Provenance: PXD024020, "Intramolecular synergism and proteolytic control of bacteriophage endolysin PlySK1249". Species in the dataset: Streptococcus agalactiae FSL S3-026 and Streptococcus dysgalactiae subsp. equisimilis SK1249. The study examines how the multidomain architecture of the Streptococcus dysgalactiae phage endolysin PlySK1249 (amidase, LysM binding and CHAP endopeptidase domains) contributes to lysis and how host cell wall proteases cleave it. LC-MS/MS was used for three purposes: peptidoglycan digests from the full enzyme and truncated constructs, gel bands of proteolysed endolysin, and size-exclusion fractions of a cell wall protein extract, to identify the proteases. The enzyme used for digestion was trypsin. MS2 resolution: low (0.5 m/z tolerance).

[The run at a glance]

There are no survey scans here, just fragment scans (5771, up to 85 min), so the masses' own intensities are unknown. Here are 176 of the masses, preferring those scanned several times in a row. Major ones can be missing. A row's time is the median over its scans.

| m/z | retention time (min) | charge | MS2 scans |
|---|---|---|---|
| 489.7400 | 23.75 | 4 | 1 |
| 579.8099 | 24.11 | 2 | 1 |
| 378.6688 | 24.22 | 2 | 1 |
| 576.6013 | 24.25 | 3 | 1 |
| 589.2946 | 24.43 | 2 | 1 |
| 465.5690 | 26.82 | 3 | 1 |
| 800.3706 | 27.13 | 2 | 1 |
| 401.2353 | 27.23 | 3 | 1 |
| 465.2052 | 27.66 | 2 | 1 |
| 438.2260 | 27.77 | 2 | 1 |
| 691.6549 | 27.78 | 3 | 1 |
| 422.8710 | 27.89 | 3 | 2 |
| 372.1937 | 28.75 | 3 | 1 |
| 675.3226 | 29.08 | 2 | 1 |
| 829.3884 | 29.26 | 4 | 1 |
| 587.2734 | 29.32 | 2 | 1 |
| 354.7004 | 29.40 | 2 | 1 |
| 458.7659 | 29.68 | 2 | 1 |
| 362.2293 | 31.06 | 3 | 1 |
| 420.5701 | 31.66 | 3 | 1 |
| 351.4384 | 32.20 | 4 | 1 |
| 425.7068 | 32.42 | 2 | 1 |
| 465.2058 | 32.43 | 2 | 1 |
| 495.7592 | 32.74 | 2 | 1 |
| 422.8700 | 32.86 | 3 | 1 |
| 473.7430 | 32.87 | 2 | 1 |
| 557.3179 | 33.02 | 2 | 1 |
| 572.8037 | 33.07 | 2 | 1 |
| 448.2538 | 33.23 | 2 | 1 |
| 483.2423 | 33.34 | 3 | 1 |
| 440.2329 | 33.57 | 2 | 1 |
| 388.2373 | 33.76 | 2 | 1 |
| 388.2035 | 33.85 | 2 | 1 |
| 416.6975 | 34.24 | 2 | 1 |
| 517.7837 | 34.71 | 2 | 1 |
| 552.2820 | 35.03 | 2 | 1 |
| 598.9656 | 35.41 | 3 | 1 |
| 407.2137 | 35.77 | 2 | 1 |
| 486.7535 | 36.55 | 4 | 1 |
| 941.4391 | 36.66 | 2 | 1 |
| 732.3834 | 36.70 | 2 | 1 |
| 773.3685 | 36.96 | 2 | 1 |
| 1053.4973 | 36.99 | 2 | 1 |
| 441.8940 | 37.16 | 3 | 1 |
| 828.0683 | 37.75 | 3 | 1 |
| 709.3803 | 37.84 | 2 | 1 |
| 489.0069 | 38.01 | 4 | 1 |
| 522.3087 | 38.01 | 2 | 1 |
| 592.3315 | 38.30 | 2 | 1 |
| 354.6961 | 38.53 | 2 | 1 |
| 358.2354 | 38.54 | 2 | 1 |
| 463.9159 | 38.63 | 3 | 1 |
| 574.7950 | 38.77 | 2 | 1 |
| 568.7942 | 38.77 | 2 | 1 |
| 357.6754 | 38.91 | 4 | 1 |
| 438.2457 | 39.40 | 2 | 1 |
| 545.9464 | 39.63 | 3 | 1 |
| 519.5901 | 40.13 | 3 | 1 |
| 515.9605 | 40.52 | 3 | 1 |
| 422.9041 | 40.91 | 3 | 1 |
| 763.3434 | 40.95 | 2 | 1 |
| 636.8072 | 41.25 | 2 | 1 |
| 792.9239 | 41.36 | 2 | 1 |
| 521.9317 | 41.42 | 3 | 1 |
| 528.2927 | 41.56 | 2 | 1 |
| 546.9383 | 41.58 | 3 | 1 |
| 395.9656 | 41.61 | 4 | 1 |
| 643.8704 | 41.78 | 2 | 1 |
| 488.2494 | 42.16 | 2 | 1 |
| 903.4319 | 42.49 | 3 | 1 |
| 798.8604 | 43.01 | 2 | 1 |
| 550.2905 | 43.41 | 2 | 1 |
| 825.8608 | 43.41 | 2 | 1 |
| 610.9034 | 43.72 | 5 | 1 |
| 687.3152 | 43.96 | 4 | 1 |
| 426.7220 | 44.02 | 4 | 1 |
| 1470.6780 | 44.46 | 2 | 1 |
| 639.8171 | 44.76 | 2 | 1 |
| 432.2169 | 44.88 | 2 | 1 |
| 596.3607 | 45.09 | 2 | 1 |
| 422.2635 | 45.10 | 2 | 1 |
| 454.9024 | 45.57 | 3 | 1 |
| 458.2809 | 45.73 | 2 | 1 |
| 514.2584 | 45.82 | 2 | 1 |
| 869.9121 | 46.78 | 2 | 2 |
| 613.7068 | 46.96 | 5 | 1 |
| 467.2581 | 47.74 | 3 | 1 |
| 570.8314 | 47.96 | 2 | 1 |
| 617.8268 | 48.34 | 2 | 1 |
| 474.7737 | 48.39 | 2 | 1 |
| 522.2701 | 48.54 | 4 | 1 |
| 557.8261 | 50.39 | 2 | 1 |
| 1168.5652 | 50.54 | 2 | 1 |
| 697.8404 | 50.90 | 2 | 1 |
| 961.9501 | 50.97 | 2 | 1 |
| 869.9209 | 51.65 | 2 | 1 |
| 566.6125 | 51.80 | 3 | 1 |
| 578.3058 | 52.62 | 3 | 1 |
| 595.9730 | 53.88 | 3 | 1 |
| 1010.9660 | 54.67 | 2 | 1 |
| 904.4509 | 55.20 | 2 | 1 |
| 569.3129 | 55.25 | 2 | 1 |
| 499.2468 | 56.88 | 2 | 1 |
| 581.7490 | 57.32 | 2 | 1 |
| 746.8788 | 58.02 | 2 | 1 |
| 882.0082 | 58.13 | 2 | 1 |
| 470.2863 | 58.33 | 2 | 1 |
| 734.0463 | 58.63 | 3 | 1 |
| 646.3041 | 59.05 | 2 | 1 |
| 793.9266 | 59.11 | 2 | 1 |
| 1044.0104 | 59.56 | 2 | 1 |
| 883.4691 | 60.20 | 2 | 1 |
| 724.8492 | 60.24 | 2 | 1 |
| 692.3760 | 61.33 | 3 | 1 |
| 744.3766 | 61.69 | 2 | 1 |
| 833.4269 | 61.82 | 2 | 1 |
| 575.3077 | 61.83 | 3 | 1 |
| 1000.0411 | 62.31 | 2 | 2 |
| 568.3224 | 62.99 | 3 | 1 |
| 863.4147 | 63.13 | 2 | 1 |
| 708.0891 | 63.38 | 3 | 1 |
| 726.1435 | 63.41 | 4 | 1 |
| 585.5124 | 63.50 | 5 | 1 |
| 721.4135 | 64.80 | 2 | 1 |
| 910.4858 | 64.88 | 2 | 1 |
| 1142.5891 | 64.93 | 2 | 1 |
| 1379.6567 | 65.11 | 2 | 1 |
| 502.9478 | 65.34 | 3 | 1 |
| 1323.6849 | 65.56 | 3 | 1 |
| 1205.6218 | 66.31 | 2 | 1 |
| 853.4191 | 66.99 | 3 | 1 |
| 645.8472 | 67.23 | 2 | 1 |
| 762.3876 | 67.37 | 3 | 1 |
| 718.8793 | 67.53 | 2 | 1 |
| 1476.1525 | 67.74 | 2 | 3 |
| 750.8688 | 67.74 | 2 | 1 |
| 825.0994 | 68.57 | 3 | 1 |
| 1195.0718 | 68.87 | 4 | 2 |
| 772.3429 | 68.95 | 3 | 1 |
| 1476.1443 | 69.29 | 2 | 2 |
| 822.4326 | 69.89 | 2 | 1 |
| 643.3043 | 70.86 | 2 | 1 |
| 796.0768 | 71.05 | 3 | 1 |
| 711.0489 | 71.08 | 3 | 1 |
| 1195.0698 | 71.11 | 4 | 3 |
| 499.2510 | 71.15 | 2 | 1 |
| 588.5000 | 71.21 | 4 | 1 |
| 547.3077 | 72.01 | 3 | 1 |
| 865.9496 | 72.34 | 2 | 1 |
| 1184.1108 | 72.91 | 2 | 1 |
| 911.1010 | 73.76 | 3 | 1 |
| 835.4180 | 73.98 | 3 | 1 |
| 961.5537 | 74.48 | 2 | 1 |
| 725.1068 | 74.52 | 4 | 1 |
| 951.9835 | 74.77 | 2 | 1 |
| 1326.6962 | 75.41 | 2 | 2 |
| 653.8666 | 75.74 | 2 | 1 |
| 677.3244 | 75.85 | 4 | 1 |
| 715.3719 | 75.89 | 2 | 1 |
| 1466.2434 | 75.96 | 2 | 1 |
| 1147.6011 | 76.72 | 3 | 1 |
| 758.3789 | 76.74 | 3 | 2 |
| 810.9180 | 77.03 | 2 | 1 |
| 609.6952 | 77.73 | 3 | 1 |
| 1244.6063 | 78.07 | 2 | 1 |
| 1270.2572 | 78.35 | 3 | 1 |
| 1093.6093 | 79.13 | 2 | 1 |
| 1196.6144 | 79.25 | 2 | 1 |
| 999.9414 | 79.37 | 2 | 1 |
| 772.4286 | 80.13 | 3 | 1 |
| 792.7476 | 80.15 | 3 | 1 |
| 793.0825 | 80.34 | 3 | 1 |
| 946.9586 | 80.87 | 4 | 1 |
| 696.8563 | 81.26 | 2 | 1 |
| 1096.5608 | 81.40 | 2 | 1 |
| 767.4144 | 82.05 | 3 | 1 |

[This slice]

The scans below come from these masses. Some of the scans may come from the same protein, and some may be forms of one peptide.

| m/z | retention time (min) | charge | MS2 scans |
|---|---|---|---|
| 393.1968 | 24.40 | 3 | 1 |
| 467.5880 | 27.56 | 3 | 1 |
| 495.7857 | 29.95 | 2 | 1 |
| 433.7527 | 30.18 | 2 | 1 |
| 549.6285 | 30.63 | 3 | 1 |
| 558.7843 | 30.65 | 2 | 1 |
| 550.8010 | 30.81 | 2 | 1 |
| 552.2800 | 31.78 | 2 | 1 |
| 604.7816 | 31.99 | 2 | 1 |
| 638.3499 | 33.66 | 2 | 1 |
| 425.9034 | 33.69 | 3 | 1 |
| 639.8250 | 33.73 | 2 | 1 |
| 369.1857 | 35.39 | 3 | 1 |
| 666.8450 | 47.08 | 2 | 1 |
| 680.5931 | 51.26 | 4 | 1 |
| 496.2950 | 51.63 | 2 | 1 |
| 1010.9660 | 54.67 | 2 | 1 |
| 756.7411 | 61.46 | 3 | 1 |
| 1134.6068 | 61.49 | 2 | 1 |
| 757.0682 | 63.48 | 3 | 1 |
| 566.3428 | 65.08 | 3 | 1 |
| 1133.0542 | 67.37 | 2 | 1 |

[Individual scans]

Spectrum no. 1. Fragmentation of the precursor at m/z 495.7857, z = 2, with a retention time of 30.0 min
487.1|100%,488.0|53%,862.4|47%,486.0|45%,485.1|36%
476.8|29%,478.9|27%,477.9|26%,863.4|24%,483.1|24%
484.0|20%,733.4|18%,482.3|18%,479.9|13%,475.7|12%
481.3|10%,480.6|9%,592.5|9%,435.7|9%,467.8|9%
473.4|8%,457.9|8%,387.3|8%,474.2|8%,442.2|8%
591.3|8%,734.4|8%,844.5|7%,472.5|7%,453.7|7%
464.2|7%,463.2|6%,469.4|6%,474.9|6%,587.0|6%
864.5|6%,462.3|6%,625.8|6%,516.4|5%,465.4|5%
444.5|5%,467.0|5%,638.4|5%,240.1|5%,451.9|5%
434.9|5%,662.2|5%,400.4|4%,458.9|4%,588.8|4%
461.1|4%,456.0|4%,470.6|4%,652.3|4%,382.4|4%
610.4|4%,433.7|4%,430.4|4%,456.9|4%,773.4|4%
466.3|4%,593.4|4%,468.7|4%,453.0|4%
Assignment: KEAAPLYAK, 99%
Source protein: Chromosome assembly-related protein (NCTC9828_00411, A0AB74H2C4)
Peak assignments:
240.1 b2-H2O
387.3 b7++
487.1 precursor-H2O++
591.3 y5
610.4 b6
733.4 y7
734.4 y7 M+1
773.4 b7
862.4 y8
863.4 y8 M+1

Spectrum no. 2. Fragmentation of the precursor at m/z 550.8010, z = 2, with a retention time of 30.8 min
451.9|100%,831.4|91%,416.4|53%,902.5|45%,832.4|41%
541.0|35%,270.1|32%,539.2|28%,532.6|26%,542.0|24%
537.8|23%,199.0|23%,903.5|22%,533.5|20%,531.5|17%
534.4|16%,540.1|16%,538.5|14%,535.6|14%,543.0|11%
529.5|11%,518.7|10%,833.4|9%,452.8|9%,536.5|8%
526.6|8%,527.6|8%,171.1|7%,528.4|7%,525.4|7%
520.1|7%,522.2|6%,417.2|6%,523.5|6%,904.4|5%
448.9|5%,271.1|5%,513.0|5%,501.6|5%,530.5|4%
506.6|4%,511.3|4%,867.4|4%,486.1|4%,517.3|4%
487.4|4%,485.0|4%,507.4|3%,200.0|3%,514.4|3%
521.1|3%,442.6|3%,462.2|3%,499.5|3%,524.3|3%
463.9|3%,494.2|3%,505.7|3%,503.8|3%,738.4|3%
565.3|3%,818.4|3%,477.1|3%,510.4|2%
Assignment: VVAPGTVNESK, 99%
Source protein: Alpha-ketoacid dehydrogenase subunit beta (QP229_02080, A0AAW6XT37)
Peak assignments:
171.1 a2
199.0 b2
270.1 b3
416.4 y8++
451.9 y9++
477.1 y4
525.4 b6
738.4 b8
831.4 y8
832.4 y8 M+1
867.4 b9
902.5 y9
903.5 y9 M+1

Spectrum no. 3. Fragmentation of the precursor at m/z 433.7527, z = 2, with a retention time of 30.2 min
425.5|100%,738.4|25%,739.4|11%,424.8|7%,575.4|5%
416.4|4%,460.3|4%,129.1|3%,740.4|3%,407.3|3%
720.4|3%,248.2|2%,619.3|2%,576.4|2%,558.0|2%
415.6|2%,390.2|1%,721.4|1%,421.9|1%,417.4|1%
Assignment: KYDVITK, 99%
Source protein: Serine protease (QP229_06205, A0AAW3HT93)
Peak assignments:
129.1 y1-H2O
248.2 y2
407.3 b3
424.8 precursor-H2O++
460.3 y4
575.4 y5
576.4 y5 M+1
619.3 b5
738.4 y6
739.4 y6 M+1

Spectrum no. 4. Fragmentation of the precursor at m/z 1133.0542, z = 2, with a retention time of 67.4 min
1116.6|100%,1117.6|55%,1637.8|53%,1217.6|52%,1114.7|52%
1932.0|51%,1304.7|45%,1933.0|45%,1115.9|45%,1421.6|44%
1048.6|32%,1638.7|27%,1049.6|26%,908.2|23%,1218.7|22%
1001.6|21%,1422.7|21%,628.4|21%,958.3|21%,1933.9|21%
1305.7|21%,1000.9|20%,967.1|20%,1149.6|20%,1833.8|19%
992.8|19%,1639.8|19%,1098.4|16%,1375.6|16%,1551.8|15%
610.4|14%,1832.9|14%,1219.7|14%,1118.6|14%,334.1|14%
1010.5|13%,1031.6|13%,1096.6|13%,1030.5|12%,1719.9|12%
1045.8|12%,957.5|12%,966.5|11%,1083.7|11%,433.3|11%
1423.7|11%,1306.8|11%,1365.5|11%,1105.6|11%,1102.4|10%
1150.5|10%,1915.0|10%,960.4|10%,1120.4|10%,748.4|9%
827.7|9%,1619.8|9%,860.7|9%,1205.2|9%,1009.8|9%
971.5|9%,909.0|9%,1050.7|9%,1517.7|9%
Assignment: no reliable match

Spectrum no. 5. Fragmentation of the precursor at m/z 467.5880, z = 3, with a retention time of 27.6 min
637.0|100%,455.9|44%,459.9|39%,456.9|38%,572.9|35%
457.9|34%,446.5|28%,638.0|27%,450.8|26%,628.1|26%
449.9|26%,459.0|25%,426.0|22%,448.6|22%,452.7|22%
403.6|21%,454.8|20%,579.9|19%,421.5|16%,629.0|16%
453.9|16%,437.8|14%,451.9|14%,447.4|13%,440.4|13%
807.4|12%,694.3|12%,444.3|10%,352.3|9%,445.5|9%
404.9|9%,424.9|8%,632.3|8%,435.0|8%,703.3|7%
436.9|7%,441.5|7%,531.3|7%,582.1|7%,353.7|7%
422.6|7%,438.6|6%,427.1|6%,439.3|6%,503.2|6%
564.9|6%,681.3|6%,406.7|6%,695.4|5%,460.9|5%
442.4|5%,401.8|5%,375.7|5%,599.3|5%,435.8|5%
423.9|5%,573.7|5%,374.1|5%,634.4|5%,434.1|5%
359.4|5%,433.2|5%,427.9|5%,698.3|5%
Assignment: KQAAEAVAEEAKR, 99%
Source protein: Small ribosomal subunit protein uS2 (rpsB, Q8E388)
Peak assignments:
352.3 y6++
401.8 y7++
449.9 b9++
503.2 y4
572.9 y11++
599.3 b6
632.3 y5
637.0 y12++
698.3 b7
703.3 y6

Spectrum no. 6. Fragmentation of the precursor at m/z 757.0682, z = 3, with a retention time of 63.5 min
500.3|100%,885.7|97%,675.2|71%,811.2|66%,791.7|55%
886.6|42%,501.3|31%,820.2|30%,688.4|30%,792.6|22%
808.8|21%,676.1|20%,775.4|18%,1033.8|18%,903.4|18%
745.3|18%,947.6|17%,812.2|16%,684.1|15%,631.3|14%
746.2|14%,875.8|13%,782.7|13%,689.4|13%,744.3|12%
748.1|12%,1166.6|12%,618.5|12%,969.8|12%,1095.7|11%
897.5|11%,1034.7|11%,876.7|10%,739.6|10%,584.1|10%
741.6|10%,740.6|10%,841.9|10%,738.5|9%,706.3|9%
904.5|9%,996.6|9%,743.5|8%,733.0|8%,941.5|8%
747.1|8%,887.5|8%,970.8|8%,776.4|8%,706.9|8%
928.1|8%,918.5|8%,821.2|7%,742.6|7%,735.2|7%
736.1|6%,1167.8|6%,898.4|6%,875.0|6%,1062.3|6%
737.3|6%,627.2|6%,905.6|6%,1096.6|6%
Assignment: IPSNVTN[Deamidated]GIVVASIQSGMPAQGK, 65%; alternatively IPSN[Deamidated]VTNGIVVASIQSGMPAQGK, 15%
Source protein: Serine protease (QP229_06205, A0AAW3HT93), if the peptide is right
Peak assignments, taking the likeliest candidate:
500.3 y5
501.3 y5 M+1
584.1 b12++
618.5 b13-H2O++
631.3 y6
675.2 b14-H2O++
684.1 b14++
688.4 y7
689.4 y7 M+1
743.5 y15++
748.1 b15++
775.4 y8
776.4 y8 M+1
791.7 b16++
820.2 b17++
885.7 b18++
897.5 b9
898.4 b9 M+1
903.4 y9
904.5 y9 M+1
969.8 b20++
996.6 b10
1033.8 b21++
1062.3 b22++
1095.7 b11
1096.6 b11 M+1
1166.6 b12
1167.8 b12 M+1

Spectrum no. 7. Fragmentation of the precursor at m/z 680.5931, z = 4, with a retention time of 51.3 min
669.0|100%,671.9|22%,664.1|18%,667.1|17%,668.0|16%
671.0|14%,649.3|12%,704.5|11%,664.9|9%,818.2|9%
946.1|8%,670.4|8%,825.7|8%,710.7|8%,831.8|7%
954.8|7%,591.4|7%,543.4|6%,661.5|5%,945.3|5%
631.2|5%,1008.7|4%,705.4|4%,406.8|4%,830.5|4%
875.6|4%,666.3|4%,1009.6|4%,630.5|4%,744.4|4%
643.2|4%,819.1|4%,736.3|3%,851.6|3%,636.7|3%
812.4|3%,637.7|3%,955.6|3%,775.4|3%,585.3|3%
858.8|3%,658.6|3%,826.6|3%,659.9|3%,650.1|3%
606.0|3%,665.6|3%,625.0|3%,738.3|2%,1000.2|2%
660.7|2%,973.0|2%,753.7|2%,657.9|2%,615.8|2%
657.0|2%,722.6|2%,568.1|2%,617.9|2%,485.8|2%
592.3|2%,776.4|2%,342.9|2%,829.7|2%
Assignment: none found

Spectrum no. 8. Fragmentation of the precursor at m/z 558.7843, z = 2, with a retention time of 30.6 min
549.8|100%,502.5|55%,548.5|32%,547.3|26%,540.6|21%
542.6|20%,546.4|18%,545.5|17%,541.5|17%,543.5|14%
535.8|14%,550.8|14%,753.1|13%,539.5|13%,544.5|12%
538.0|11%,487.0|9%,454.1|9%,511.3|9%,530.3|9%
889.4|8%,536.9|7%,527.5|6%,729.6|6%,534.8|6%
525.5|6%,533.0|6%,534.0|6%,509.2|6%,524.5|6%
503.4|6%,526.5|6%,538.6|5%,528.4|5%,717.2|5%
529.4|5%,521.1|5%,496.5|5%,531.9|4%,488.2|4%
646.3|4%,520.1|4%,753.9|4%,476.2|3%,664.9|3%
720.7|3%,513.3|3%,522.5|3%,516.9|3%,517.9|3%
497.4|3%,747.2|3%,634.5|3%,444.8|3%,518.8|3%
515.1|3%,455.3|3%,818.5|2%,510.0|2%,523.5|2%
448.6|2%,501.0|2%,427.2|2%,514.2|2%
Assignment: QAAEAVAEEAK, 90%
Source protein: Small ribosomal subunit protein uS2 (rpsB, Q8E388)
Peak assignments:
454.1 b5-NH3
455.3 b5-NH3 M+1
476.2 y4
530.3 y5-NH3
547.3 y5
549.8 precursor-H2O++
646.3 y6

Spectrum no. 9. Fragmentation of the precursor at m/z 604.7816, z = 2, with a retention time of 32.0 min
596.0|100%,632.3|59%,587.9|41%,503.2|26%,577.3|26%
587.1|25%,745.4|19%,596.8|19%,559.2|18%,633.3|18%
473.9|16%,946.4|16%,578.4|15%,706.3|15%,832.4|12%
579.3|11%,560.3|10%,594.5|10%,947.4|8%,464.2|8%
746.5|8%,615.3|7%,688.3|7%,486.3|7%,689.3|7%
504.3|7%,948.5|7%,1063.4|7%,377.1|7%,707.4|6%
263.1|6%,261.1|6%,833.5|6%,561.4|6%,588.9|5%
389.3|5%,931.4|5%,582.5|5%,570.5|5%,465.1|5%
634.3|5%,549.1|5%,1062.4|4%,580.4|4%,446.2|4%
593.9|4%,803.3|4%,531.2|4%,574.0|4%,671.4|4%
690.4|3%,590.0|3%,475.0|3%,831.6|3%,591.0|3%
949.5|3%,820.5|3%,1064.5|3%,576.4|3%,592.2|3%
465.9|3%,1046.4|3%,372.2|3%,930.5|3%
Assignment: FDNSIENQNK, 99%
Source protein: Chromosome assembly-related protein (NCTC9828_00411, A0AB74H2C4)
Peak assignments:
261.1 y2
263.1 b2
372.2 y3-NH3
377.1 b3
389.3 y3
446.2 b4-H2O
464.2 b4
473.9 y8++
486.3 y4-NH3
503.2 y4
504.3 y4 M+1
531.2 y9++
559.2 b5-H2O
577.3 b5
596.0 precursor-H2O++
615.3 y5-NH3
632.3 y5
633.3 y5 M+1
688.3 b6-H2O
706.3 b6
707.4 b6 M+1
745.4 y6
746.5 y6 M+1
803.3 b7-NH3
820.5 b7
832.4 y7
833.5 y7 M+1
930.5 b8-H2O
931.4 b8-NH3
946.4 y8
947.4 y8 M+1
1062.4 b9

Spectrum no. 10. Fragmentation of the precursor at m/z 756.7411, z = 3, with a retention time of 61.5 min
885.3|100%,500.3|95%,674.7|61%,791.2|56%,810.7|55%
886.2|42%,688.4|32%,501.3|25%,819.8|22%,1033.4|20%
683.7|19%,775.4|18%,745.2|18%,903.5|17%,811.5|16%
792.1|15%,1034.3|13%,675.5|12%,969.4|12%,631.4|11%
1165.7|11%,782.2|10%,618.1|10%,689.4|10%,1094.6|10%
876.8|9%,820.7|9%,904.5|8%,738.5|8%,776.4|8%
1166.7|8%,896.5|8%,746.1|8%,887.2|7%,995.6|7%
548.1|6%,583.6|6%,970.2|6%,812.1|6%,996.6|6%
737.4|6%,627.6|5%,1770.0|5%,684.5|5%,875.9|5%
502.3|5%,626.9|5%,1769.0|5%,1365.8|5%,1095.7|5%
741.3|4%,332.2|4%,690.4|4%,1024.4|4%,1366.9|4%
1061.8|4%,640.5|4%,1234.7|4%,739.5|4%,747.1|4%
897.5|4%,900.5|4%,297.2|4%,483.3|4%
Assignment: IPSNVTNGIVVASIQSGMPAQGK, 90%
Source protein: Serine protease (QP229_06205, A0AAW3HT93)
Peak assignments:
332.2 y3
500.3 y5
501.3 y5 M+1
548.1 b11++
583.6 b12++
618.1 b13-H2O++
626.9 b13++
631.4 y6
674.7 b14-H2O++
683.7 b14++
688.4 y7
689.4 y7 M+1
738.5 b15-H2O++
775.4 y8
776.4 y8 M+1
782.2 b16-H2O++
791.2 b16++
810.7 b17-H2O++
819.8 b17++
875.9 b18-H2O++
885.3 b18++
896.5 b9
897.5 b9 M+1
903.5 y9
904.5 y9 M+1
969.4 b20++
995.6 b10
996.6 b10 M+1
1033.4 b21++
1061.8 b22++
1094.6 b11
1095.7 b11 M+1
1165.7 b12
1166.7 b12 M+1
1234.7 b13-H2O
1365.8 b14
1366.9 b14 M+1
1769.0 b18
1770.0 b18 M+1

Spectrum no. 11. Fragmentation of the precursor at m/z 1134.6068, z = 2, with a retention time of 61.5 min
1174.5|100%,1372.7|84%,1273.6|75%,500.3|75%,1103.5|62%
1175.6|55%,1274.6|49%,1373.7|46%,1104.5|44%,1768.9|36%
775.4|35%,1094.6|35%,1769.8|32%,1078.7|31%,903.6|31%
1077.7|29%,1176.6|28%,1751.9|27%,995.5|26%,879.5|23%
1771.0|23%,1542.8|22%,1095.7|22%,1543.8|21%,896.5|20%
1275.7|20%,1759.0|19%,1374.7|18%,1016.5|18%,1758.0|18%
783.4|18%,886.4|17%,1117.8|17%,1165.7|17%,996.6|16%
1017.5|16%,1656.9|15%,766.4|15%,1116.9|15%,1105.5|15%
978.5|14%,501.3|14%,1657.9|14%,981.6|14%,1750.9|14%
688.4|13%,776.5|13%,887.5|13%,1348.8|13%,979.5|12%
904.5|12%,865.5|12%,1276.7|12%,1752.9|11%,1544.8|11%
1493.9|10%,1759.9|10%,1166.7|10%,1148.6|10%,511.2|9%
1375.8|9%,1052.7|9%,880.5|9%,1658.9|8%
The same neutral mass as scan 10, at another charge and at about the same time. Shared peaks include scan 10's b10, b11, b12, b18, y5, y7, y8 and y9.
Assignment: IPSNVTNGIVVASIQSGMPAQGK, 99%
Source protein: Serine protease (QP229_06205, A0AAW3HT93)
Peak assignments:
500.3 y5
501.3 y5 M+1
511.2 b5
688.4 y7
766.4 b8-NH3
775.4 y8
776.5 y8 M+1
783.4 b8
879.5 b9-NH3 or y18++
886.4 y9-NH3
887.5 y9-NH3 M+1
896.5 b9
903.6 y9
904.5 y9 M+1
978.5 b10-NH3
995.5 b10
996.6 b10 M+1
1016.5 y10
1077.7 b11-NH3
1094.6 b11
1095.7 b11 M+1
1103.5 y11
1104.5 y11 M+1
1148.6 b12-NH3
1165.7 b12
1166.7 b12 M+1
1174.5 y12
1175.6 y12 M+1
1273.6 y13
1274.6 y13 M+1
1348.8 b14-NH3
1372.7 y14
1373.7 y14 M+1
1493.9 b15
1542.8 y16
1543.8 y16 M+1
1656.9 y17
1657.9 y17 M+1
1750.9 b18-H2O
1751.9 b18-NH3
1752.9 b18-NH3 M+1
1758.0 y18
1759.0 y18 M+1
1768.9 b18
1769.8 b18 M+1

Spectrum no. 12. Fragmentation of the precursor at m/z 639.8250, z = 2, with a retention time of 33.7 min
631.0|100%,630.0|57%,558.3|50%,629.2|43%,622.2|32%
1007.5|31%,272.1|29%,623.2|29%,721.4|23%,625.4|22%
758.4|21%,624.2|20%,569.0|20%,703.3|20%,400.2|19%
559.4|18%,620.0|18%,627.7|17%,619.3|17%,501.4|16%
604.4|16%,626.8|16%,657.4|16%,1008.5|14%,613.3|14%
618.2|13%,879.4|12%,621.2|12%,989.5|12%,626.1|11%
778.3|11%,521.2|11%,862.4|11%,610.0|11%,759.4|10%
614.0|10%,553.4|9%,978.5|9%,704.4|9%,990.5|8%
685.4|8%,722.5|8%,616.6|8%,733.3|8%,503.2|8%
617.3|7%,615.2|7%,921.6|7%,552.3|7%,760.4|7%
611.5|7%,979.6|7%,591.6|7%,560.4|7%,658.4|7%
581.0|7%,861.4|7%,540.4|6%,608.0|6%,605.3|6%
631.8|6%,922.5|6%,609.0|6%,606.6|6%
Assignment: unidentified

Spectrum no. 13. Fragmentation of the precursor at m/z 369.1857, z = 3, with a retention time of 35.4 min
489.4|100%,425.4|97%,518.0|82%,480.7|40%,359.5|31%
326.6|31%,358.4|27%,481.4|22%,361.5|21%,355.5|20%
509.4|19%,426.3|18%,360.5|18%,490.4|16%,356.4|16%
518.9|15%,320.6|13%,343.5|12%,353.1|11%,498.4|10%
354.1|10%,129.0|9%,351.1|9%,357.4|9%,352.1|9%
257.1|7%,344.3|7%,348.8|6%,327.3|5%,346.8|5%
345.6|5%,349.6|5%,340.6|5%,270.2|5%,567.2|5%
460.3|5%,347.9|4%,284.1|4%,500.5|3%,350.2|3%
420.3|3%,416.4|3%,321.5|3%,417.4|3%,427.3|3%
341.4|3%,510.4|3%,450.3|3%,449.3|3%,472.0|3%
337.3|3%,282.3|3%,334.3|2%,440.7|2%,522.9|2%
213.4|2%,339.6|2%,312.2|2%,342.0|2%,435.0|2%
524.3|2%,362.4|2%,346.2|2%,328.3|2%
Assignment: AGQYFINHR, 90%
Source protein: Small ribosomal subunit protein uS2 (rpsB, Q8E388)
Peak assignments:
129.0 b2
257.1 b3
312.2 y2
326.6 y7+++
420.3 b4
425.4 y6++
489.4 y7++
518.0 y8++
567.2 b5

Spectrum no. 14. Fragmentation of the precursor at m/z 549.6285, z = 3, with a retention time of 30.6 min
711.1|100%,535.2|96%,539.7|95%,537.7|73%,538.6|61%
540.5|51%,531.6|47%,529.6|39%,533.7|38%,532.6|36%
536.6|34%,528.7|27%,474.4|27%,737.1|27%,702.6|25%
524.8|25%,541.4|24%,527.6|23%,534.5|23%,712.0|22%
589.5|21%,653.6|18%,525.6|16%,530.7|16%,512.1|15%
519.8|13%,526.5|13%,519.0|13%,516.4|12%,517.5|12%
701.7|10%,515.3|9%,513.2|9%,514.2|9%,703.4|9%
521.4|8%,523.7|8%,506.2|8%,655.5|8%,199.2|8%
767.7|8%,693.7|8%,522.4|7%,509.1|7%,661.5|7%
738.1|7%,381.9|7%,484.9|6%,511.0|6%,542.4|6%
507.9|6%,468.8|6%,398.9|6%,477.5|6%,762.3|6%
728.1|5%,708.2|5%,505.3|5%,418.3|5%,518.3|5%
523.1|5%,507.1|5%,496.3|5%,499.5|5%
Assignment: LIDKTNLSTNEKDR, 99%
Source protein: Chromosome assembly-related protein (NCTC9828_00411, A0AB74H2C4)
Peak assignments:
199.2 a2
418.3 y3
474.4 y12+++
512.1 y13+++
589.5 y10++
653.6 y11++
661.5 y5
711.1 y12++
737.1 b13++
762.3 y6
767.7 y13++

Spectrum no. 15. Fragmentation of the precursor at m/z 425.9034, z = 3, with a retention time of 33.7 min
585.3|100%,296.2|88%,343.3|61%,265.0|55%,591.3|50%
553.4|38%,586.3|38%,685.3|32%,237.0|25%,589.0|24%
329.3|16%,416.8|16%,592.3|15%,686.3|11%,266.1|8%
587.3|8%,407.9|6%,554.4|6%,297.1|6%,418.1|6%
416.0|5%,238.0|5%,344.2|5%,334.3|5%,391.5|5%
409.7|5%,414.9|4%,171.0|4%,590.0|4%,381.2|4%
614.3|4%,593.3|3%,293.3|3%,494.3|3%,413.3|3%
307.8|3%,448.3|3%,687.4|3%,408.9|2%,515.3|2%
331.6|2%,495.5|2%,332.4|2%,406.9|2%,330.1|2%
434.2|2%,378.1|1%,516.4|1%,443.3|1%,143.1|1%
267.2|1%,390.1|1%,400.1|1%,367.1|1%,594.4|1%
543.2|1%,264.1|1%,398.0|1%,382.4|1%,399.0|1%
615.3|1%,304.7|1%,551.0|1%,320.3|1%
Assignment: VADKEAAPLYAK, 99%
Source protein: Chromosome assembly-related protein (NCTC9828_00411, A0AB74H2C4)
Peak assignments:
171.0 b2
296.2 y5++
307.8 b6++
343.3 b7++
381.2 y3
382.4 y3 M+1
448.3 b9++
494.3 y4
553.4 y10++
589.0 y11++
591.3 y5
592.3 y5 M+1
614.3 b6
615.3 b6 M+1
685.3 b7
686.3 b7 M+1

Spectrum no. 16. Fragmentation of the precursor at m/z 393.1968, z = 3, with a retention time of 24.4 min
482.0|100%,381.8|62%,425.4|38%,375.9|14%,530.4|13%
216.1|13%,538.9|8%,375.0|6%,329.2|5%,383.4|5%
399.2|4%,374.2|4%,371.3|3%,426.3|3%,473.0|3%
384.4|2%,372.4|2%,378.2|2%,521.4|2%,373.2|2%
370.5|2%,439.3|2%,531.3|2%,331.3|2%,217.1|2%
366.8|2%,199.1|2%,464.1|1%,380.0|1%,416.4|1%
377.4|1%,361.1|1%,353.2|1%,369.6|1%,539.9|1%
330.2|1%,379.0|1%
Assignment: TNLSTNEKDR, 99%
Source protein: Chromosome assembly-related protein (NCTC9828_00411, A0AB74H2C4)
Peak assignments:
216.1 b2
329.2 b3
381.8 y6++
399.2 b4-NH3
425.4 y7++
482.0 y8++
538.9 y9++

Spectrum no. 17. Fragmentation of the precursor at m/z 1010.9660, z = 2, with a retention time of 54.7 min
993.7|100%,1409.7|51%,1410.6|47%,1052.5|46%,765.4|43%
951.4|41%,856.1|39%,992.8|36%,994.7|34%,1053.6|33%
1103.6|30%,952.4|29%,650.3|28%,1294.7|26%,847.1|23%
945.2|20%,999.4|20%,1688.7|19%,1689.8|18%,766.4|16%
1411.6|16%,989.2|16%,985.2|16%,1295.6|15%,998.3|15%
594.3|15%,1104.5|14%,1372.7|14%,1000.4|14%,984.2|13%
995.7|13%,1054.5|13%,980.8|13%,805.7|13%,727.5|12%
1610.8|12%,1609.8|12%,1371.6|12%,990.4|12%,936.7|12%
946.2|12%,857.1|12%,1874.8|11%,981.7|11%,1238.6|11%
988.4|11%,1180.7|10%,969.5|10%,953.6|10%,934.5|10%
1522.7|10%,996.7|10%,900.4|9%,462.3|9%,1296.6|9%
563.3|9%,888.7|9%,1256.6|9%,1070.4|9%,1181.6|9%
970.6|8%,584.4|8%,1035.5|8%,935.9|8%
Assignment: FYTSIDNQTWDSTSEVK, 99%
Source protein: Chromosome assembly-related protein (NCTC9828_00411, A0AB74H2C4)
Peak assignments:
462.3 y4
563.3 y5
584.4 a5
594.3 b5-H2O
650.3 y6
727.5 b6
765.4 y7
766.4 y7 M+1
805.7 y14++
847.1 y15-H2O++
856.1 y15++
951.4 y8
969.5 b8
1035.5 y9-NH3
1052.5 y9
1053.6 y9 M+1
1070.4 b9
1238.6 b10-H2O
1256.6 b10
1294.7 y11
1295.6 y11 M+1
1371.6 b11
1409.7 y12
1410.6 y12 M+1
1522.7 y13
1609.8 y14
1610.8 y14 M+1
1874.8 b16

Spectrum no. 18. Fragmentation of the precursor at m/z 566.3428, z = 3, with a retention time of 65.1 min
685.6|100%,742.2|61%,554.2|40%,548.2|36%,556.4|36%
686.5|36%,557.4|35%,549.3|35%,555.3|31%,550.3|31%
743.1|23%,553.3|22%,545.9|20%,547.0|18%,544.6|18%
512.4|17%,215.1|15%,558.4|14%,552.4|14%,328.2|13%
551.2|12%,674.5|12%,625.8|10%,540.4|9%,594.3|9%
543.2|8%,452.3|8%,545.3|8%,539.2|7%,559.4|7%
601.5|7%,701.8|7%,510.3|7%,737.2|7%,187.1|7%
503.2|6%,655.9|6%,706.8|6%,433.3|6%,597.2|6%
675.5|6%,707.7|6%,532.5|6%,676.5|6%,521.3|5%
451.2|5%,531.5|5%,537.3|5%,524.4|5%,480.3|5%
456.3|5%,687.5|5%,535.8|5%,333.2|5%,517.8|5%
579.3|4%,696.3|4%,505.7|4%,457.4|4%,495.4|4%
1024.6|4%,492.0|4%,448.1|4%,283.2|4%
Assignment: TLIPLDKELIIDSVK, 90%
Source protein: Alpha-ketoacid dehydrogenase subunit beta (QP229_02080, A0AAW6XT37)
Peak assignments:
187.1 a2
215.1 b2
328.2 b3
333.2 y3
448.1 y4
512.4 b9++
543.2 y5-H2O
625.8 b11++
674.5 y6
675.5 y6 M+1
685.6 y12++
742.2 y13++

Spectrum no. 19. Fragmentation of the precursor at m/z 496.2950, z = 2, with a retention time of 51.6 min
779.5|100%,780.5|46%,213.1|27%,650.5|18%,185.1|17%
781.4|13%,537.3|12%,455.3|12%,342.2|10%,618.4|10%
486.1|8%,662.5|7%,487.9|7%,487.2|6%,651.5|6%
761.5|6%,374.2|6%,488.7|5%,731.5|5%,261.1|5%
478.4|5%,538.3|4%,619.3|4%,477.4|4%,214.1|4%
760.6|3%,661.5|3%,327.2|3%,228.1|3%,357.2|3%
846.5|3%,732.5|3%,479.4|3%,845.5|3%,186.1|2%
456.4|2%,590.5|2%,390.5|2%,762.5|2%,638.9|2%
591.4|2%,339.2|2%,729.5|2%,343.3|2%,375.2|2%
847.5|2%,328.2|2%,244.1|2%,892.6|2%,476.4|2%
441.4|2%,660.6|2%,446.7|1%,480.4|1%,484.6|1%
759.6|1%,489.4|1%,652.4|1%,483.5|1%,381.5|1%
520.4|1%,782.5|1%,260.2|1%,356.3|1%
Assignment: VIELYINK, 99%
Source protein: Chromosome assembly-related protein (NCTC9828_00411, A0AB74H2C4)
Peak assignments:
185.1 a2
213.1 b2
261.1 y2
342.2 b3
357.2 y3-NH3
374.2 y3
375.2 y3 M+1
455.3 b4
456.4 b4 M+1
537.3 y4
538.3 y4 M+1
618.4 b5
619.3 b5 M+1
650.5 y5
651.5 y5 M+1
731.5 b6
732.5 b6 M+1
761.5 y6-H2O
779.5 y6
780.5 y6 M+1
845.5 b7

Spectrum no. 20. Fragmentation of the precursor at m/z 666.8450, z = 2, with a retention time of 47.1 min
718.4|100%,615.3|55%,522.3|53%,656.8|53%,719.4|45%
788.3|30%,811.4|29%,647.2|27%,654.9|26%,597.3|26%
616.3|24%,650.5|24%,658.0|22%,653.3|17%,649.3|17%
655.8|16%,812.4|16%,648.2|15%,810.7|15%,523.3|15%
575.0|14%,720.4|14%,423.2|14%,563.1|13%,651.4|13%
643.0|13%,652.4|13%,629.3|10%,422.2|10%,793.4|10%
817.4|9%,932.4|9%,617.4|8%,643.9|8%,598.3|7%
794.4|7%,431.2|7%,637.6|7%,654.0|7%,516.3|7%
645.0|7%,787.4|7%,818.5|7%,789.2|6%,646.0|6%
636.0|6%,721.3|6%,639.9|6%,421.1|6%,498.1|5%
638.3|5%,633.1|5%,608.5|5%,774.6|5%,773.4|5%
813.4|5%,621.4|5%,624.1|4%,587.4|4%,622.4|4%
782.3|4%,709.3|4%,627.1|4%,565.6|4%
Assignment: LASEDVPVPYSR, 99%
Source protein: Alpha-ketoacid dehydrogenase subunit beta (QP229_02080, A0AAW6XT37)
Peak assignments:
498.1 b5-H2O
516.3 b5
522.3 y4
523.3 y4 M+1
575.0 y10++
597.3 b6-H2O
598.3 b6-H2O M+1
615.3 b6
616.3 b6 M+1
621.4 y5
718.4 y6
719.4 y6 M+1
793.4 b8-H2O
811.4 b8
812.4 b8 M+1
817.4 y7
932.4 y8

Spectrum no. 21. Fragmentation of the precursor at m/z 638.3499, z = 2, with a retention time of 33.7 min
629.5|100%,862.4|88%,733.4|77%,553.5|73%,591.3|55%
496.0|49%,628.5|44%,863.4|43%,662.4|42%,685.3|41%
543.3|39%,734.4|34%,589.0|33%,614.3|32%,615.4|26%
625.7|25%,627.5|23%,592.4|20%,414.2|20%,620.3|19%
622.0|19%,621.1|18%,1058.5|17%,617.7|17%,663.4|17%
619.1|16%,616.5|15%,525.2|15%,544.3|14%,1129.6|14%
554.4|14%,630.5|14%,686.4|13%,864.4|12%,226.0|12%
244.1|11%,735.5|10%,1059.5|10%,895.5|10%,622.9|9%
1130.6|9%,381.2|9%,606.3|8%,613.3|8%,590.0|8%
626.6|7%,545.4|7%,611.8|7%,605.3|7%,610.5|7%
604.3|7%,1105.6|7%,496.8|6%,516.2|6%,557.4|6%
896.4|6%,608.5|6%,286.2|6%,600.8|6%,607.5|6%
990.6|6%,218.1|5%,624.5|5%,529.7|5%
Same neutral mass as scan 15, in a different charge state and at about the same time. Recurring here: that scan's b6, b7, y3, y5, y10++ and y11++.
Assignment: VADKEAAPLYAK, 99%
Source protein: Chromosome assembly-related protein (NCTC9828_00411, A0AB74H2C4)
Peak assignments:
218.1 y2
286.2 b3
381.2 y3
414.2 b4
496.0 y9++
525.2 b5-H2O
543.3 b5
544.3 b5 M+1
553.5 y10++
589.0 y11++
591.3 y5
592.4 y5 M+1
614.3 b6
629.5 precursor-H2O++
662.4 y6
663.4 y6 M+1
685.3 b7
686.4 b7 M+1
733.4 y7
734.4 y7 M+1
862.4 y8
863.4 y8 M+1
895.5 b9
896.4 b9 M+1
990.6 y9
1058.5 b10
1059.5 b10 M+1
1105.6 y10
1129.6 b11
1130.6 b11 M+1

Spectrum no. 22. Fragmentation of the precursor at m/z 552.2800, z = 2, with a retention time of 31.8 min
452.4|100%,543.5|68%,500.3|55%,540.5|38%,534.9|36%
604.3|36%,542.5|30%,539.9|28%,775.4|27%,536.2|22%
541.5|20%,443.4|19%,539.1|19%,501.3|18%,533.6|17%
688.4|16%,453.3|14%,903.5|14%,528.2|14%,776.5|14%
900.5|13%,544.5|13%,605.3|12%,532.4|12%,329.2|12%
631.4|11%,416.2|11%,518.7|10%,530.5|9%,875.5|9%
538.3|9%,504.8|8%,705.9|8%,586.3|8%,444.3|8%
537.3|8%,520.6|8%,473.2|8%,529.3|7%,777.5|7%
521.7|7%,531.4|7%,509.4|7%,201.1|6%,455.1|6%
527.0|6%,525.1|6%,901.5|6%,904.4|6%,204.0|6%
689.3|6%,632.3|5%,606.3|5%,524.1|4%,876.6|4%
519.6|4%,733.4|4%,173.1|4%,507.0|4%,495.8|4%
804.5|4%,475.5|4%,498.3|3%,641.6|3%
Against scan 11, this peptide measures about 1164.65 Da lighter. The peaks in common include that scan's y5, y7, y8 and y9. Moved by the same mass: scan 11's b15 to 329.2 (b3 here), b18 to 604.3 (b6 here).
Assignment: SIQSGMPAQGK, 99%
Source protein: Serine protease (QP229_06205, A0AAW3HT93)
Peak assignments:
173.1 a2
201.1 b2
204.0 y2
329.2 b3
416.2 b4
452.4 y9++
473.2 b5
500.3 y5
501.3 y5 M+1
543.5 precursor-H2O++
586.3 b6-H2O
604.3 b6
605.3 b6 M+1
631.4 y6
632.3 y6 M+1
688.4 y7
689.3 y7 M+1
775.4 y8
776.5 y8 M+1
900.5 b9
901.5 b9 M+1
903.5 y9
904.4 y9 M+1

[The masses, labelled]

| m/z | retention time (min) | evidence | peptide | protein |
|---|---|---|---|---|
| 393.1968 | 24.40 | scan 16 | TNLSTNEKDR | Chromosome assembly-related protein (A0AB74H2C4) |
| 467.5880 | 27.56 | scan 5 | KQAAEAVAEEAKR | rpsB |
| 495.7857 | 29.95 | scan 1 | KEAAPLYAK | Chromosome assembly-related protein (A0AB74H2C4) |
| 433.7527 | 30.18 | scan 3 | KYDVITK | Serine protease (A0AAW3HT93) |
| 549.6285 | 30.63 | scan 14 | LIDKTNLSTNEKDR | Chromosome assembly-related protein (A0AB74H2C4) |
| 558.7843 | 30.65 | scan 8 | QAAEAVAEEAK | rpsB |
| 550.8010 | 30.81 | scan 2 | VVAPGTVNESK | Alpha-ketoacid dehydrogenase subunit beta (A0AAW6XT37) |
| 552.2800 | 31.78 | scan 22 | SIQSGMPAQGK | Serine protease (A0AAW3HT93) |
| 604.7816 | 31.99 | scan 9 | FDNSIENQNK | Chromosome assembly-related protein (A0AB74H2C4) |
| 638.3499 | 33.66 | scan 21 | VADKEAAPLYAK | Chromosome assembly-related protein (A0AB74H2C4) |
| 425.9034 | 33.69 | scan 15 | VADKEAAPLYAK | Chromosome assembly-related protein (A0AB74H2C4) |
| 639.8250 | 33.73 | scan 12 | unknown | - |
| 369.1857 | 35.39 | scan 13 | AGQYFINHR | rpsB |
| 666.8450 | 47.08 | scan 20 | LASEDVPVPYSR | Alpha-ketoacid dehydrogenase subunit beta (A0AAW6XT37) |
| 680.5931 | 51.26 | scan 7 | unknown | - |
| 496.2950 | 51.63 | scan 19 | VIELYINK | Chromosome assembly-related protein (A0AB74H2C4) |
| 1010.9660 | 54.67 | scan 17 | FYTSIDNQTWDSTSEVK | Chromosome assembly-related protein (A0AB74H2C4) |
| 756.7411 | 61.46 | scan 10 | IPSNVTNGIVVASIQSGMPAQGK | Serine protease (A0AAW3HT93) |
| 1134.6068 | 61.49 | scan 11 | IPSNVTNGIVVASIQSGMPAQGK | Serine protease (A0AAW3HT93) |
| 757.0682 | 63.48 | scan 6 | IPSNVTN[Deamidated]GIVVASIQSGMPAQGK (uncertain) | Serine protease (A0AAW3HT93), if the peptide is right |
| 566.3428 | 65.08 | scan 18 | TLIPLDKELIIDSVK | Alpha-ketoacid dehydrogenase subunit beta (A0AAW6XT37) |
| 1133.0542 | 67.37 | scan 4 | unknown | - |

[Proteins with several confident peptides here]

- Scans 1, 9, 14, 15, 16, 17, 19 and 21: 7 peptides of Chromosome assembly-related protein (NCTC9828_00411, A0AB74H2C4). These scans cover residues 53-64, 82-89, 105-121, 123-136 and 158-167 of its 202 residues.
- Scans 2, 18 and 20: 3 peptides of Alpha-ketoacid dehydrogenase subunit beta (QP229_02080, A0AAW6XT37). These scans cover residues 148-158, 241-255 and 296-307 of its 332 residues.
- Scans 3, 10, 11 and 22: 3 peptides of Serine protease (QP229_06205, A0AAW3HT93). These scans cover residues 322-344 and 347-353 of its 409 residues. Scan 6 may belong here too.
- Scans 5, 8 and 13: 3 peptides of Small ribosomal subunit protein uS2 (rpsB, Q8E388). These scans cover residues 74-95 of its 256 residues.